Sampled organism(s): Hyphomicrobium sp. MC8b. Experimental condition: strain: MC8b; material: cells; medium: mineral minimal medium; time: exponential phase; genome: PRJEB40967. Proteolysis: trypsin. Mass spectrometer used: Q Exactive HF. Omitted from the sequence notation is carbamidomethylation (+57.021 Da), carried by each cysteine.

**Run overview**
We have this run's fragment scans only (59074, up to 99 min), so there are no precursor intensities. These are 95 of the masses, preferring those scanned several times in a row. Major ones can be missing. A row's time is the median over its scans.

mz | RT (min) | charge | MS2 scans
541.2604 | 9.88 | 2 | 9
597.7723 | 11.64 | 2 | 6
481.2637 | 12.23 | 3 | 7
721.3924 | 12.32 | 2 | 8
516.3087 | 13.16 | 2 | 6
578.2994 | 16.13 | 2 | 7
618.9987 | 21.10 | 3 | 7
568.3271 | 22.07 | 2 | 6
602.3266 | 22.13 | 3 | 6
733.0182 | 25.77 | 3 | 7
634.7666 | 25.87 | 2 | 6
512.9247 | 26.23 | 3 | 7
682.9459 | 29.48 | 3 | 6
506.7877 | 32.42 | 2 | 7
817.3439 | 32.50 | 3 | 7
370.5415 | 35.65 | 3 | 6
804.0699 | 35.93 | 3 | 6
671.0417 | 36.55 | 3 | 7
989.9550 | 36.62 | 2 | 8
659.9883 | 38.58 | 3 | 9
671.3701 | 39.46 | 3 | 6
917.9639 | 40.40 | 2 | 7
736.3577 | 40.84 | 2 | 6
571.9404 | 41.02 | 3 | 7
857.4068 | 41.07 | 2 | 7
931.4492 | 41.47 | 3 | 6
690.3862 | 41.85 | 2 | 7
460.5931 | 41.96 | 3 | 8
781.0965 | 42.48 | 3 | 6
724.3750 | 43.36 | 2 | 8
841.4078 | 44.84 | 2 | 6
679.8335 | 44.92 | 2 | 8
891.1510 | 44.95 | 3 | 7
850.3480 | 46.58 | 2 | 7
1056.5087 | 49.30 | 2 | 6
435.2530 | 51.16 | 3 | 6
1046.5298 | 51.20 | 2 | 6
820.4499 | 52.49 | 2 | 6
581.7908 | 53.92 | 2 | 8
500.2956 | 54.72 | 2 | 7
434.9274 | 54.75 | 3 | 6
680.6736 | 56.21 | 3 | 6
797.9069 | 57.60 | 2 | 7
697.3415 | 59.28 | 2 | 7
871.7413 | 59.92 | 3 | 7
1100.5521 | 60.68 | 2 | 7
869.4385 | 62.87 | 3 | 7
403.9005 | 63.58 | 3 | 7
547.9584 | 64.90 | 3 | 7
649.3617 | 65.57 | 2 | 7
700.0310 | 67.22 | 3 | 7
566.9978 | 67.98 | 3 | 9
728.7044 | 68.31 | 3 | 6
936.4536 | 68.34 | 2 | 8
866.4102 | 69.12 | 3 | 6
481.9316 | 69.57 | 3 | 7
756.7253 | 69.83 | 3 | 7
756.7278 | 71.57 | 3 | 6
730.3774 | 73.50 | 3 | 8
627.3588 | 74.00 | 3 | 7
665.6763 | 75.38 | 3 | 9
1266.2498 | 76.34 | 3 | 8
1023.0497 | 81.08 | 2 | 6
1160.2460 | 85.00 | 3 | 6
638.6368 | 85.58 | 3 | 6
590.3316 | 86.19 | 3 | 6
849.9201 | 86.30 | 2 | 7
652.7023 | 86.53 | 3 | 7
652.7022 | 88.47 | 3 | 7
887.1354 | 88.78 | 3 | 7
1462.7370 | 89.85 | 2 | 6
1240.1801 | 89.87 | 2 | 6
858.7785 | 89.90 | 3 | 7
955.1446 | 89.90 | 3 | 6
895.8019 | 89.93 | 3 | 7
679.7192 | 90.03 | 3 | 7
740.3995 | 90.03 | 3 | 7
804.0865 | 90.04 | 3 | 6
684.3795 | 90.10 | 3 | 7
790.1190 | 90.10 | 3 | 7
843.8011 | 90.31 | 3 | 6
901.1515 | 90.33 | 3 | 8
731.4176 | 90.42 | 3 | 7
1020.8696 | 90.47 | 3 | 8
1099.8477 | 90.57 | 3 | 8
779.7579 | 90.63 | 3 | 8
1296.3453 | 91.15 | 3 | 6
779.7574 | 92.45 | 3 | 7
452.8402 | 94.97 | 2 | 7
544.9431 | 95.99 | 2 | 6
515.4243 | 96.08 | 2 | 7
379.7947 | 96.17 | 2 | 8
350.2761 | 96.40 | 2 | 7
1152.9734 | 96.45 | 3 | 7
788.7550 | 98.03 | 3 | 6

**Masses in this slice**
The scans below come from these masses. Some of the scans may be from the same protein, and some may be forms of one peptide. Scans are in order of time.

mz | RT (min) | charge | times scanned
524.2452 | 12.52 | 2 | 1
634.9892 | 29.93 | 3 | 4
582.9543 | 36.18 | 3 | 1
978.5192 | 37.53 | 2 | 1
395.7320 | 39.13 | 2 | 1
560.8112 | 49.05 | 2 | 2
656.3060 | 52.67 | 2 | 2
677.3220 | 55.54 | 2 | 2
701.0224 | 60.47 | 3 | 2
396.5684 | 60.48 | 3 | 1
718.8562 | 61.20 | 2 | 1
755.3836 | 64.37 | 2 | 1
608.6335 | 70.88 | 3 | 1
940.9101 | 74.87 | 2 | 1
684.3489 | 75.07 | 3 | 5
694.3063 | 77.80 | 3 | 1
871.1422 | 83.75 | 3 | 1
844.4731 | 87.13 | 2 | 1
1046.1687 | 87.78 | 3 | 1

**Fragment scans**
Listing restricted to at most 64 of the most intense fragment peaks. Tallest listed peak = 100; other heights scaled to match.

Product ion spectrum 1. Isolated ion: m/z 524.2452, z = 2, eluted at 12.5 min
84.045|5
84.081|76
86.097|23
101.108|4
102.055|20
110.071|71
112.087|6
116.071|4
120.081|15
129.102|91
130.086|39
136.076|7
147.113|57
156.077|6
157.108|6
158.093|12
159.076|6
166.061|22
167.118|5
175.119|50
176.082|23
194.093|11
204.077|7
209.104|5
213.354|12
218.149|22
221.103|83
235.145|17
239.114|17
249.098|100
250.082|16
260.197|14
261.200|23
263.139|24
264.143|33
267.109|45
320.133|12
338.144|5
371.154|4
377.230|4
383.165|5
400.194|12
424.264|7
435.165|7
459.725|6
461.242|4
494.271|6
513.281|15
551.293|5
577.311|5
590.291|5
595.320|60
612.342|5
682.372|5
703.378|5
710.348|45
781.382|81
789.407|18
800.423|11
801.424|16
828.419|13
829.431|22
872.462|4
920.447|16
Best hit: EHADTTAFR
Probability correct: 0.99
Lower-ranked matches: none close
Peak annotations:
84.05	E-18 immonium
102.06	a1
110.07	H immonium
112.09	R-17 immonium
120.08	F immonium
157.11	y1-18
158.09	y1-17
175.12	y1
209.10	internal HA
239.11	a2
249.10	b2-18
267.11	b2
320.13	b3-18
338.14	b3
435.17	b4-18
459.73	y8^2
494.27	y4
577.31	y5-18
595.32	y5
710.35	y6
781.38	y7

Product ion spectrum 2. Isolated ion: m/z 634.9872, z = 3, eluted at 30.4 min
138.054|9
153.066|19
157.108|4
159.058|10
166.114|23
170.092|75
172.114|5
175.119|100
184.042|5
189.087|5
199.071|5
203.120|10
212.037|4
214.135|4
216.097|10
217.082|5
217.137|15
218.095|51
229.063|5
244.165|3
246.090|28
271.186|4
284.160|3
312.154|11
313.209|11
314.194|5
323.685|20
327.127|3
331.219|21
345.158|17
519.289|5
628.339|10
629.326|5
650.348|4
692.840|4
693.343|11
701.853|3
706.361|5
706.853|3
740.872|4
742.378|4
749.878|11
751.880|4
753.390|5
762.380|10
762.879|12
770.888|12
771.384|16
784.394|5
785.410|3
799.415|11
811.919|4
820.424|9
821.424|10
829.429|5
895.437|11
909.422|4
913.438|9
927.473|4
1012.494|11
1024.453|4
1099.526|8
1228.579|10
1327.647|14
Best hit: NMVESQIRPSDVTDRR
Probability correct: 0.90
Lower-ranked matches: none close
Source protein: Protein-L-isoaspartate O-methyltransferase (SAMN04488557_1837, A0A1I7NET9, Hyphomicrobium facile)
Peak annotations:
157.11	y1-18
166.11	y2^2
175.12	y1
189.09	internal ES-28
199.07	internal ES-18
216.10	internal SQ
217.08	internal ES
218.10	a2
229.06	b2-17
246.09	b2
313.21	y2-18
314.19	y2-17
323.69	y5^2
331.22	y2
345.16	b3
770.89	y13-18^2
771.38	y13-17^2
820.42	y14-18^2
829.43	y14^2

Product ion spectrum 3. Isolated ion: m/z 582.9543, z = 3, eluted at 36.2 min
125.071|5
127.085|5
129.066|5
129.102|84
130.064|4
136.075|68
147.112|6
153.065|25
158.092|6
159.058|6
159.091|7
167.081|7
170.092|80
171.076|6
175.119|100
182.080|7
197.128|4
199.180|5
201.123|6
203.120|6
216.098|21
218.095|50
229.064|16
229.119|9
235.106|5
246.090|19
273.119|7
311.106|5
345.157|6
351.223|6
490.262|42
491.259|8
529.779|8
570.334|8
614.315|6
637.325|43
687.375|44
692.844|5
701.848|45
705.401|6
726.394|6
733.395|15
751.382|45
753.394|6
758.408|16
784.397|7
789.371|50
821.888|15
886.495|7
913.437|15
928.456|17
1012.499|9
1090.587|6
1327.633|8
Against scan 2, the neutral mass is about 156.10 Da lighter. Recurring here: scan 2's b2, b3 and y1. Shifted by that mass, divided by the ion's charge: that scan's y14^2 to 751.38 (y13^2 here).
Best hit: NMVESQIRPSDVTDR
Probability correct: 0.98
Lower-ranked matches: none close
Source protein: Protein-L-isoaspartate O-methyltransferase (SAMN04488557_1837, A0A1I7NET9, Hyphomicrobium facile)
Peak annotations:
158.09	y1-17
175.12	y1
201.12	internal VT
216.10	internal SQ
218.10	a2
229.06	b2-17
229.12	internal VE
246.09	b2
273.12	y2-17
345.16	b3
490.26	y4
529.78	y9^2
637.33	y11^2
692.84	y12-18^2
701.85	y12^2
751.38	y13^2
789.37	y7

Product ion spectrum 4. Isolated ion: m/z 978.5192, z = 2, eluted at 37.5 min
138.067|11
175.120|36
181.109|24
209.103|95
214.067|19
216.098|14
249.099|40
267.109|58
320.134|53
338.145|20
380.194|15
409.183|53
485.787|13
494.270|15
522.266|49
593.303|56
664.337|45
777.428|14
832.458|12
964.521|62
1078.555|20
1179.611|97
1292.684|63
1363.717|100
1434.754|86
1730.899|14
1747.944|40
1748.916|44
Best hit: HAEALAAITNPTVNSYKR
Probability correct: 0.99
Lower-ranked matches: none close
Source protein: Glutamine synthetase (HYPDE_25078, N0B9E8, Hyphomicrobium denitrificans)
Peak annotations:
175.12	y1
181.11	a2
209.10	b2
216.10	internal TN
320.13	b3-18
338.15	b3
409.18	b4
494.27	a5
522.27	b5
593.30	b6
664.34	b7
777.43	b8
964.52	y8
1078.56	y9
1179.61	y10
1292.68	y11
1363.72	y12
1434.75	y13
1730.90	y16-17
1747.94	y16

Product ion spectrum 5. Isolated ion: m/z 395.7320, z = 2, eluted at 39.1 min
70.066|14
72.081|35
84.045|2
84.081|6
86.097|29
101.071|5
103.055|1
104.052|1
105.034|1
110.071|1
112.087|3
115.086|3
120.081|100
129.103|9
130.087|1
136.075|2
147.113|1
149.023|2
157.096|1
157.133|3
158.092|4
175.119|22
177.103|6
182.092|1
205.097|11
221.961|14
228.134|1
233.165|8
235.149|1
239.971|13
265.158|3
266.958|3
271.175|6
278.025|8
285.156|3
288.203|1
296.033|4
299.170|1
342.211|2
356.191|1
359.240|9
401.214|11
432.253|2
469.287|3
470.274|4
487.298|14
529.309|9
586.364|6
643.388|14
Best hit: FGVQALR
Probability correct: 0.99
Lower-ranked matches: none close
Source protein: Poly(3-hydroxybutyrate) depolymerase (SAMN04488557_2676, A0A1I7NPW2, Hyphomicrobium facile)
Peak annotations:
72.08	V immonium
84.05	Q-17 immonium
86.10	L/I immonium
101.07	Q immonium
112.09	R-17 immonium
120.08	F immonium
129.10	internal GV-28
157.10	internal GV
158.09	y1-17
175.12	y1
177.10	a2
205.10	b2
228.13	internal VQ
271.18	y2-17
285.16	internal GVQ
288.20	y2
299.17	internal VQA
342.21	y3-17
356.19	internal GVQA
359.24	y3
469.29	y4-18
470.27	y4-17
487.30	y4
586.36	y5
643.39	y6

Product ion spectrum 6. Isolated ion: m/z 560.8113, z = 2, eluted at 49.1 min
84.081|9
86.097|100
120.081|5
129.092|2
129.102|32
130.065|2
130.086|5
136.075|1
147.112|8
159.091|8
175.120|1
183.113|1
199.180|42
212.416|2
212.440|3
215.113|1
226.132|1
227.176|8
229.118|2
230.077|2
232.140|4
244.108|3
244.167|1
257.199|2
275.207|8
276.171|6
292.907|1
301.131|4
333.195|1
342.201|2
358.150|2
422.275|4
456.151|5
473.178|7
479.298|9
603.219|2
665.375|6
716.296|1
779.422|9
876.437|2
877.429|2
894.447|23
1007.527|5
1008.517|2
Best hit: LLDNWGFKK
Probability correct: 0.99
Lower-ranked matches: none close
Peak annotations:
84.08	K-17 immonium
86.10	L/I immonium
120.08	F immonium
129.10	y1-18
130.09	y1-17
147.11	y1
159.09	W immonium
199.18	a2
227.18	b2
229.12	internal LD
230.08	internal DN
244.11	internal WG
257.20	y2-18
275.21	y2
276.17	internal FK
301.13	internal NW
333.20	y5^2
342.20	b3
358.15	internal NWG
422.28	y3
473.18	internal DNWG
479.30	y4
665.38	y5
779.42	y6
876.44	y7-18
877.43	y7-17
894.45	y7
1007.53	y8

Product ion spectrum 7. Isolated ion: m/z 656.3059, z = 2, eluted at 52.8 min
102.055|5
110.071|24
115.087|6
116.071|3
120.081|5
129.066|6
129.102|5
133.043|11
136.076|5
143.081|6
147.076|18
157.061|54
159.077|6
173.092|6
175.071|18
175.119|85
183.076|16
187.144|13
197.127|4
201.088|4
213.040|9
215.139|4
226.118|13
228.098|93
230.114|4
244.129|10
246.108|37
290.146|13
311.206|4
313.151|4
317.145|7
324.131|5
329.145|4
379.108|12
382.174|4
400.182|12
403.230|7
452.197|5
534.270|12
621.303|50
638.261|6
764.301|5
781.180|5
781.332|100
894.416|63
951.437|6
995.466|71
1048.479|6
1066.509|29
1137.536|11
Best hit: SSAATLCSMIDR
Probability correct: 0.99
Lower-ranked matches: none close
Source protein: Glutathione-dependent peroxiredoxin (SAMN04488557_2871, A0A1I7NQE0, Hyphomicrobium facile)
Peak annotations:
115.09	internal AA-28
133.04	C(cam) immonium
143.08	internal AA
147.08	a2
157.06	b2-18
159.08	internal SA
173.09	internal AT
175.07	b2
175.12	y1
187.14	internal TL-28
197.13	internal TL-18
215.14	internal TL
226.12	internal AAT-18
228.10	b3-18
230.11	internal SAA
244.13	internal AAT
246.11	b3
290.15	y2
317.15	b4
379.11	internal CSM
400.18	b5-18
403.23	y3
534.27	y4
621.30	y5
764.30	y6-17
781.33	y6
894.42	y7
995.47	y8
1066.51	y9
1137.54	y10

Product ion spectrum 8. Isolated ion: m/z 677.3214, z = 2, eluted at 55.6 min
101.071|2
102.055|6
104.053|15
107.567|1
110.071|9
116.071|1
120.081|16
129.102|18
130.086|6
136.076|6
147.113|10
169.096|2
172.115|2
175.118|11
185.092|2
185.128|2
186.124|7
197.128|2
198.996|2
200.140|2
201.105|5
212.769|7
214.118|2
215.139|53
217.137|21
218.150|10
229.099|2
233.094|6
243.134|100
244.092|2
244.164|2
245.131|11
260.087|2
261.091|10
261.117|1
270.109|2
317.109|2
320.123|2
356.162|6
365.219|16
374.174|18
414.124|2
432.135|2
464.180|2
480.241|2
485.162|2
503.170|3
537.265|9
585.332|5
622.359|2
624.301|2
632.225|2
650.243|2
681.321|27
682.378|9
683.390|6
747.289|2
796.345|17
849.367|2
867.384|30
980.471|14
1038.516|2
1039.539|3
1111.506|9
Best hit: IEMLADGSGDFAK
Probability correct: 0.99
Lower-ranked matches: none close
Source protein: Glutathione-dependent peroxiredoxin (SAMN04488557_2871, A0A1I7NQE0, Hyphomicrobium facile)
Peak annotations:
102.06	E immonium
104.05	M immonium
120.08	F immonium
129.10	y1-18
130.09	y1-17
147.11	y1
185.13	internal LA
200.14	y2-18
215.14	a2
217.14	internal ML-28
218.15	y2
233.09	internal EM-28
243.13	b2
244.09	internal ADG
245.13	internal ML
260.09	internal DGS
261.09	internal EM
317.11	internal DGSG
320.12	internal GDF
356.16	b3-18
365.22	y3
374.17	b3
480.24	y4
537.27	y5
624.30	y6
681.32	y7
796.35	y8
849.37	y9-18
867.38	y9
980.47	y10
1111.51	y11

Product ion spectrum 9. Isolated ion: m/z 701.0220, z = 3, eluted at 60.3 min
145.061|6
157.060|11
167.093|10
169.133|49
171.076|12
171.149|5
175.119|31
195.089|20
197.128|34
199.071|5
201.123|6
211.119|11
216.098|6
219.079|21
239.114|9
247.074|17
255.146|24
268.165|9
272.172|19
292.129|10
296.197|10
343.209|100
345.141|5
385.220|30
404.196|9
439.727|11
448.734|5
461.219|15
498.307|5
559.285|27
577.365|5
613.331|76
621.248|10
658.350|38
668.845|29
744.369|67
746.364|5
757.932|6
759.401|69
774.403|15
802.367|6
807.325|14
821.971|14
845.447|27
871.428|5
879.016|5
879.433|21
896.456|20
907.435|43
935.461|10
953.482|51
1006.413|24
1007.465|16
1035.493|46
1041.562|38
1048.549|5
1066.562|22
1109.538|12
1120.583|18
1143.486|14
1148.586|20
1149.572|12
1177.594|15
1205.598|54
Best hit: no peptide assigned

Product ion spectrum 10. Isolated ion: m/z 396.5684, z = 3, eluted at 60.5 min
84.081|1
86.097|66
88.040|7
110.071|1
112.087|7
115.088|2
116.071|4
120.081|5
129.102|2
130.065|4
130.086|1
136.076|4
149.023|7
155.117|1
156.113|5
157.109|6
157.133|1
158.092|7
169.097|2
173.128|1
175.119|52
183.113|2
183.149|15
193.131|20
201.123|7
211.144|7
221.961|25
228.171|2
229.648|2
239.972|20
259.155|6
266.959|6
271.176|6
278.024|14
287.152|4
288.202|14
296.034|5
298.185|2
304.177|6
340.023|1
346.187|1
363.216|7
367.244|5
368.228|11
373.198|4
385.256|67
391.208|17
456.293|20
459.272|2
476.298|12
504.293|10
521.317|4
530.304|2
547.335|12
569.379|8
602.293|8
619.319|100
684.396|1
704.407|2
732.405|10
Best hit: RFSIDLAPLR
Probability correct: 0.90
Lower-ranked matches: none close
Peak annotations:
86.10	L/I immonium
88.04	D immonium
112.09	R-17 immonium
120.08	F immonium
157.11	y1-18
158.09	y1-17
169.10	internal AP
173.13	internal SI-28
175.12	y1
183.11	internal SI-18
183.15	internal PL-28
193.13	y3^2
201.12	internal SI
211.14	internal PL
271.18	y2-17
287.15	b2-17
288.20	y2
304.18	b2
363.22	a3
367.24	y3-18
368.23	y3-17
373.20	b3-18
385.26	y3
391.21	b3
456.29	y4
476.30	a4
504.29	b4
569.38	y5
602.29	b5-17
619.32	b5
684.40	y6
704.41	a6
732.41	b6

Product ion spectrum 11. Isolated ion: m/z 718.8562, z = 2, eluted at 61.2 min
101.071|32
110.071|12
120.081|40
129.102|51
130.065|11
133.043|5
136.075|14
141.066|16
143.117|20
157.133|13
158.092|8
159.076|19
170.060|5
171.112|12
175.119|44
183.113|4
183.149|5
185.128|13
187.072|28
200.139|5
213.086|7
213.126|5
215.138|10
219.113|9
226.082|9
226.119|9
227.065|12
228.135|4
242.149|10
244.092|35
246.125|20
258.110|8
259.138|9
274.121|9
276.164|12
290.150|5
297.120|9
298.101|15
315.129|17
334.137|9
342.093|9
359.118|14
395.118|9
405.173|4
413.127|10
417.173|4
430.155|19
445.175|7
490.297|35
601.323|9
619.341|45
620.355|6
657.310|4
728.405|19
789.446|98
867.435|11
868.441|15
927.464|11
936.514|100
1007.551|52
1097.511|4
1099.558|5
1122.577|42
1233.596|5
Best hit: ADQDAFAVETLTR
Probability correct: 0.99
Lower-ranked matches: none close
Source protein: Beta-ketothiolase (SAMN04488557_3008, A0A1I7NR35, Hyphomicrobium facile)
Peak annotations:
101.07	Q immonium
120.08	F immonium
143.12	internal AV-28
158.09	y1-17
159.08	a2
171.11	internal AV
175.12	y1
187.07	b2
215.14	internal TL
219.11	internal AF
244.09	internal DQ
259.14	y2-17
276.16	y2
290.15	internal AFA
297.12	b3-18
298.10	b3-17
315.13	b3
334.14	internal DAF
359.12	internal DQD
405.17	internal DAFA
413.13	b4-17
430.16	b4
490.30	y4
619.34	y5
789.45	y7
936.51	y8
1007.55	y9
1122.58	y10

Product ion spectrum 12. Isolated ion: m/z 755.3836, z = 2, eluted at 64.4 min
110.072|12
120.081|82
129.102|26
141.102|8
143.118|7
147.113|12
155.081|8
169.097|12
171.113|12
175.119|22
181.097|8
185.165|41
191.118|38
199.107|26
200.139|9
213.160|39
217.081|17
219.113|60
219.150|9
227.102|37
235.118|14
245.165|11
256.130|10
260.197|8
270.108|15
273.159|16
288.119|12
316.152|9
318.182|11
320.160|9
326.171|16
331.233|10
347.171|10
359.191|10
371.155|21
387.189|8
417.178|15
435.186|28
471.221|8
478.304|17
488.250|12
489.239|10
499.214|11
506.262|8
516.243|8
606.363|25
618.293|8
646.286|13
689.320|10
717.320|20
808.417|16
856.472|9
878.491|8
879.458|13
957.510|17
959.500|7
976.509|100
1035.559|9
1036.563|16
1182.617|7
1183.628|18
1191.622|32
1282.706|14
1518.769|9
Best hit: FATDVPSADGAFALK
Probability correct: 0.98
Lower-ranked matches: none close
Source protein: AsmA-like C-terminal region (SAMN04488557_0246, A0A1I7MU39, Hyphomicrobium facile)
Peak annotations:
120.08	F immonium
129.10	y1-18
147.11	y1
191.12	a2
219.11	b2
256.13	internal PSA
260.20	y2
270.11	internal ATD-18
288.12	internal ATD
316.15	internal TDV
320.16	b3
331.23	y3
347.17	internal GAFA
371.16	internal PSAD
387.19	internal ATDV
417.18	b4-18
435.19	b4
478.30	y4
499.21	internal PSADGA
516.24	b5-18
606.36	y6
879.46	y9
976.51	y10

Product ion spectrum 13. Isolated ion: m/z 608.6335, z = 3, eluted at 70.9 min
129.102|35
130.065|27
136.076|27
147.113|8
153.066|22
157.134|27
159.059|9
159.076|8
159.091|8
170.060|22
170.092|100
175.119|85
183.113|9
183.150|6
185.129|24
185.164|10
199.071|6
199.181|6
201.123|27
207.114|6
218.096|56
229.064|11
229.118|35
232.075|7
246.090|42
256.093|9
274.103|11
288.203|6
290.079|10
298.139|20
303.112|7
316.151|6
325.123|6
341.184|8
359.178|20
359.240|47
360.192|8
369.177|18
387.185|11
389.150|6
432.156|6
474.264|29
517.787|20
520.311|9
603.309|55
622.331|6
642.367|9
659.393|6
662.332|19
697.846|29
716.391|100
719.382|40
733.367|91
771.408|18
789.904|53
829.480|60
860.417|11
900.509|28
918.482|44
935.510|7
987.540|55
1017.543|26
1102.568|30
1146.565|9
Best hit: NMIAACEVFENITRR
Probability correct: 0.99
Lower-ranked matches: none close
Source protein: Poly(3-hydroxybutyrate) depolymerase (SAMN04488557_2676, A0A1I7NPW2, Hyphomicrobium facile)
Peak annotations:
175.12	y1
218.10	a2
229.06	b2-17
246.09	b2
303.11	internal AAC
359.18	b3
389.15	internal CEV
432.16	internal AACE
517.79	y8^2
642.37	y5-17
659.39	y5
662.33	y10^2
697.85	y11^2
733.37	y12^2
771.41	y6-17
789.90	y13^2
918.48	y7-17
935.51	y7
1017.54	y8-17

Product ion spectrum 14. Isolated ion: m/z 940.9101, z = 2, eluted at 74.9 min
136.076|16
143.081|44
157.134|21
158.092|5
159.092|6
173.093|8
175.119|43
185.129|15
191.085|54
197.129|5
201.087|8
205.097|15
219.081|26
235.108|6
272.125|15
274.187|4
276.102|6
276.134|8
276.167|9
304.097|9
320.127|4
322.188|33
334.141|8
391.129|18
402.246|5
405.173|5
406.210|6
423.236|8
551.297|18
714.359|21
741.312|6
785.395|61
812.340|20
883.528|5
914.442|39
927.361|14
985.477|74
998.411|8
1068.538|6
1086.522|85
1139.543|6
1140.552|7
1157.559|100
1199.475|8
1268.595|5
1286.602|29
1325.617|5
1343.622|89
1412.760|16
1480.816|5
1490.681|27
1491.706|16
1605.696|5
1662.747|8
Best hit: SMGDFGEATAEAYQFTR
Probability correct: 0.99
Lower-ranked matches: none close
Source protein: Beta-ketothiolase (SAMN04488557_3008, A0A1I7NR35, Hyphomicrobium facile)
Peak annotations:
136.08	Y immonium
158.09	y1-17
173.09	internal AT
175.12	y1
191.09	a2
201.09	internal EA
205.10	internal FG
219.08	b2
235.11	internal AY
272.13	internal AEA
276.10	b3
276.13	internal QF
276.17	y2
304.10	internal MGD
320.13	internal GDF
334.14	internal FGE
391.13	b4
406.21	y3-17
423.24	y3
551.30	y4
714.36	y5
785.40	y6
914.44	y7
985.48	y8
1086.52	y9
1139.54	y10-18
1140.55	y10-18 13C
1157.56	y10
1268.60	y11-18
1286.60	y11
1325.62	y12-18
1343.62	y12
1490.68	y13
1662.75	y15

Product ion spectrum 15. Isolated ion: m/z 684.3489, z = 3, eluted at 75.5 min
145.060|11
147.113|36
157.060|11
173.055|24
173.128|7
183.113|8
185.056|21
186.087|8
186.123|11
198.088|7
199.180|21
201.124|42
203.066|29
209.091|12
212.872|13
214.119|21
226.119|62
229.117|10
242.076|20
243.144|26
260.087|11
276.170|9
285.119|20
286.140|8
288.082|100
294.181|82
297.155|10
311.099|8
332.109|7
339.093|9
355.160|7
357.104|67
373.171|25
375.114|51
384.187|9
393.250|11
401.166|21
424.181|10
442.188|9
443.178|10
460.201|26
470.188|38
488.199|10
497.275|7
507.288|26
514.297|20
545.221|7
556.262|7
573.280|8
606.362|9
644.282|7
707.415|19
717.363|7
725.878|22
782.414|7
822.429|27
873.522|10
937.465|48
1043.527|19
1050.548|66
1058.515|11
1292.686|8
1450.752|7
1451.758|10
Best hit: unassigned

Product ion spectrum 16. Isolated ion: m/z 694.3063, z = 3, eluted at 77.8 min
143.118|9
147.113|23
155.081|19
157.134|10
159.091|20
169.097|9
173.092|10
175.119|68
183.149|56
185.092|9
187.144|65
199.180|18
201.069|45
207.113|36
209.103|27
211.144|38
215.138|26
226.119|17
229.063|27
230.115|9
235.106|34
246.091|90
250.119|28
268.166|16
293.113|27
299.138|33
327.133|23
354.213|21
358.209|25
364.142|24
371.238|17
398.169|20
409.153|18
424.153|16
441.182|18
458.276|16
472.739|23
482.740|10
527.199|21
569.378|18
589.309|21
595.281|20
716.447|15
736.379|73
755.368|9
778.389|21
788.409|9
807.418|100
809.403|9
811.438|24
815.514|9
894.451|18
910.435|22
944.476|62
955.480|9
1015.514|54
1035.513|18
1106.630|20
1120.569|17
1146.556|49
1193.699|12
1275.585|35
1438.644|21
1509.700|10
Best hit: MNYYAYEMAHAFMSPVR
Probability correct: 0.99
Lower-ranked matches: none close
Source protein: Poly(3-hydroxybutyrate) depolymerase (SAMN04488557_2676, A0A1I7NPW2, Hyphomicrobium facile)
Peak annotations:
175.12	y1
185.09	internal SP
207.11	internal YA-28
209.10	internal AH
229.06	b2-17
235.11	internal YA
246.09	b2
293.11	internal YE
299.14	internal YY-28
327.13	internal YY
354.21	y3-17
371.24	y3
398.17	internal YYA
409.15	b3
424.15	internal YEM
458.28	y4
472.74	y8^2
589.31	y5
736.38	y6
807.42	y7
944.48	y8
1015.51	y9
1146.56	y10
1275.59	y11
1438.64	y12
1509.70	y13

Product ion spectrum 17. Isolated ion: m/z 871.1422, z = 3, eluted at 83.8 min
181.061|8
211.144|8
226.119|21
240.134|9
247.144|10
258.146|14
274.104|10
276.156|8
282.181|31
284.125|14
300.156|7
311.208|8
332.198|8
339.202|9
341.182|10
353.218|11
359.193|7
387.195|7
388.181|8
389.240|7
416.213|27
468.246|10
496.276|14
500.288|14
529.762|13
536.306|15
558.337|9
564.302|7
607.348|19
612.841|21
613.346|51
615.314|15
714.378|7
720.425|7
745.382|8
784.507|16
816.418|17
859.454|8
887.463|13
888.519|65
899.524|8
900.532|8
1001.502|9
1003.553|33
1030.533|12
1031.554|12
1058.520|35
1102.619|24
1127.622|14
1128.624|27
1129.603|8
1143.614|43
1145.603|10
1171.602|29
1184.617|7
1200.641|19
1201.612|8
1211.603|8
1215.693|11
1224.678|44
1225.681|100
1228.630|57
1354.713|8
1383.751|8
Best hit: unknown

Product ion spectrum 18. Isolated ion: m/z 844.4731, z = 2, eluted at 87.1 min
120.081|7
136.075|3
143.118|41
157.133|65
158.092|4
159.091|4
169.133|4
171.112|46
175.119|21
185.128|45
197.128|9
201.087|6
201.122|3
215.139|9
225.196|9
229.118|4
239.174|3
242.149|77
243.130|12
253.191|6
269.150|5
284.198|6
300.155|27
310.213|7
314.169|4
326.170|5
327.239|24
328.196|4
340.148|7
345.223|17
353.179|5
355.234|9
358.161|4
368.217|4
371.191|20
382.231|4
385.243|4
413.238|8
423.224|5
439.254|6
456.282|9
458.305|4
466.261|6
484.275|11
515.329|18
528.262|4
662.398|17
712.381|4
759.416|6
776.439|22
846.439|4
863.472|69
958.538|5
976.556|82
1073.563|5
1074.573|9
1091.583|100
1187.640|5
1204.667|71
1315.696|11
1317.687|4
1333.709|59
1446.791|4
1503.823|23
Best hit: no peptide assigned

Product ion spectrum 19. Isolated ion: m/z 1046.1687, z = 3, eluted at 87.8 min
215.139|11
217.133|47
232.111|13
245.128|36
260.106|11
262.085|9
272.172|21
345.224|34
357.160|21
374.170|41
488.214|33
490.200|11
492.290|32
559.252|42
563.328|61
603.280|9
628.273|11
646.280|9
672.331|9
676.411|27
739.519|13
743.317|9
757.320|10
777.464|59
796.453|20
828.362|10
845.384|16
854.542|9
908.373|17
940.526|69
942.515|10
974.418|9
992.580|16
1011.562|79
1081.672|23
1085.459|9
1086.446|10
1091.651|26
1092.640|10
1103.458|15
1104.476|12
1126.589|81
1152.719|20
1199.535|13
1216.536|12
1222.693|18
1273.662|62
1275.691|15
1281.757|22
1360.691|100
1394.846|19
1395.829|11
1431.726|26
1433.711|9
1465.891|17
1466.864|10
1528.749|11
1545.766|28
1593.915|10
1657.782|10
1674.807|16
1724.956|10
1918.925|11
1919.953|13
Best hit: no reliable match

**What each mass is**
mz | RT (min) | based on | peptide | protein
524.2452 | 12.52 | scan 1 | EHADTTAFR | -
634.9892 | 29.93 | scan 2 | NMVESQIRPSDVTDRR | Protein-L-isoaspartate O-methyltransferase (A0A1I7NET9)
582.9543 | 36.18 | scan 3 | NMVESQIRPSDVTDR | Protein-L-isoaspartate O-methyltransferase (A0A1I7NET9)
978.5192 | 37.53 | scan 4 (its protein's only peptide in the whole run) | HAEALAAITNPTVNSYKR | Glutamine synthetase (N0B9E8) (rests on one peptide)
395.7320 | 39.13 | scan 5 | FGVQALR | Poly(3-hydroxybutyrate) depolymerase (A0A1I7NPW2)
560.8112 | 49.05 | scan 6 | LLDNWGFKK | -
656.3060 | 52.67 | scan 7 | SSAATLCSMIDR | Glutathione-dependent peroxiredoxin (A0A1I7NQE0)
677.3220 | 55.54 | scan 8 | IEMLADGSGDFAK | Glutathione-dependent peroxiredoxin (A0A1I7NQE0)
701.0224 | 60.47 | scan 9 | unlabelled | -
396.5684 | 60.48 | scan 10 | RFSIDLAPLR | -
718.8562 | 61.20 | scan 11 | ADQDAFAVETLTR | Beta-ketothiolase (A0A1I7NR35)
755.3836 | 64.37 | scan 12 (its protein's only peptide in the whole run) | FATDVPSADGAFALK | AsmA-like C-terminal region (A0A1I7MU39) (rests on one peptide)
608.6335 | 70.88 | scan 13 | NMIAACEVFENITRR | Poly(3-hydroxybutyrate) depolymerase (A0A1I7NPW2)
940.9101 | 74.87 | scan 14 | SMGDFGEATAEAYQFTR | Beta-ketothiolase (A0A1I7NR35)
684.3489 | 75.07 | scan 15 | unlabelled | -
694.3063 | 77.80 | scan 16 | MNYYAYEMAHAFMSPVR | Poly(3-hydroxybutyrate) depolymerase (A0A1I7NPW2)
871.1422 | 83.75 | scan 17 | unlabelled | -
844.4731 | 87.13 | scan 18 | unlabelled | -
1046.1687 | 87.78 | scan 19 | unlabelled | -

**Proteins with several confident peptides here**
- Scans 2 and 3: 2 peptides of Protein-L-isoaspartate O-methyltransferase (SAMN04488557_1837, A0A1I7NET9, Hyphomicrobium facile). These scans cover residues 10-25 of its 217 residues.
- Scans 5, 13 and 16: 3 peptides of Poly(3-hydroxybutyrate) depolymerase (SAMN04488557_2676, A0A1I7NPW2, Hyphomicrobium facile). These scans cover residues 1-24 and 42-56 of its 461 residues.
- Scans 7 and 8: 2 peptides of Glutathione-dependent peroxiredoxin (SAMN04488557_2871, A0A1I7NQE0, Hyphomicrobium facile). These scans cover residues 96-108 and 152-163 of its 165 residues.
- Scans 11 and 14: 2 peptides of Beta-ketothiolase (SAMN04488557_3008, A0A1I7NR35, Hyphomicrobium facile). These scans cover residues 159-188 of its 396 residues.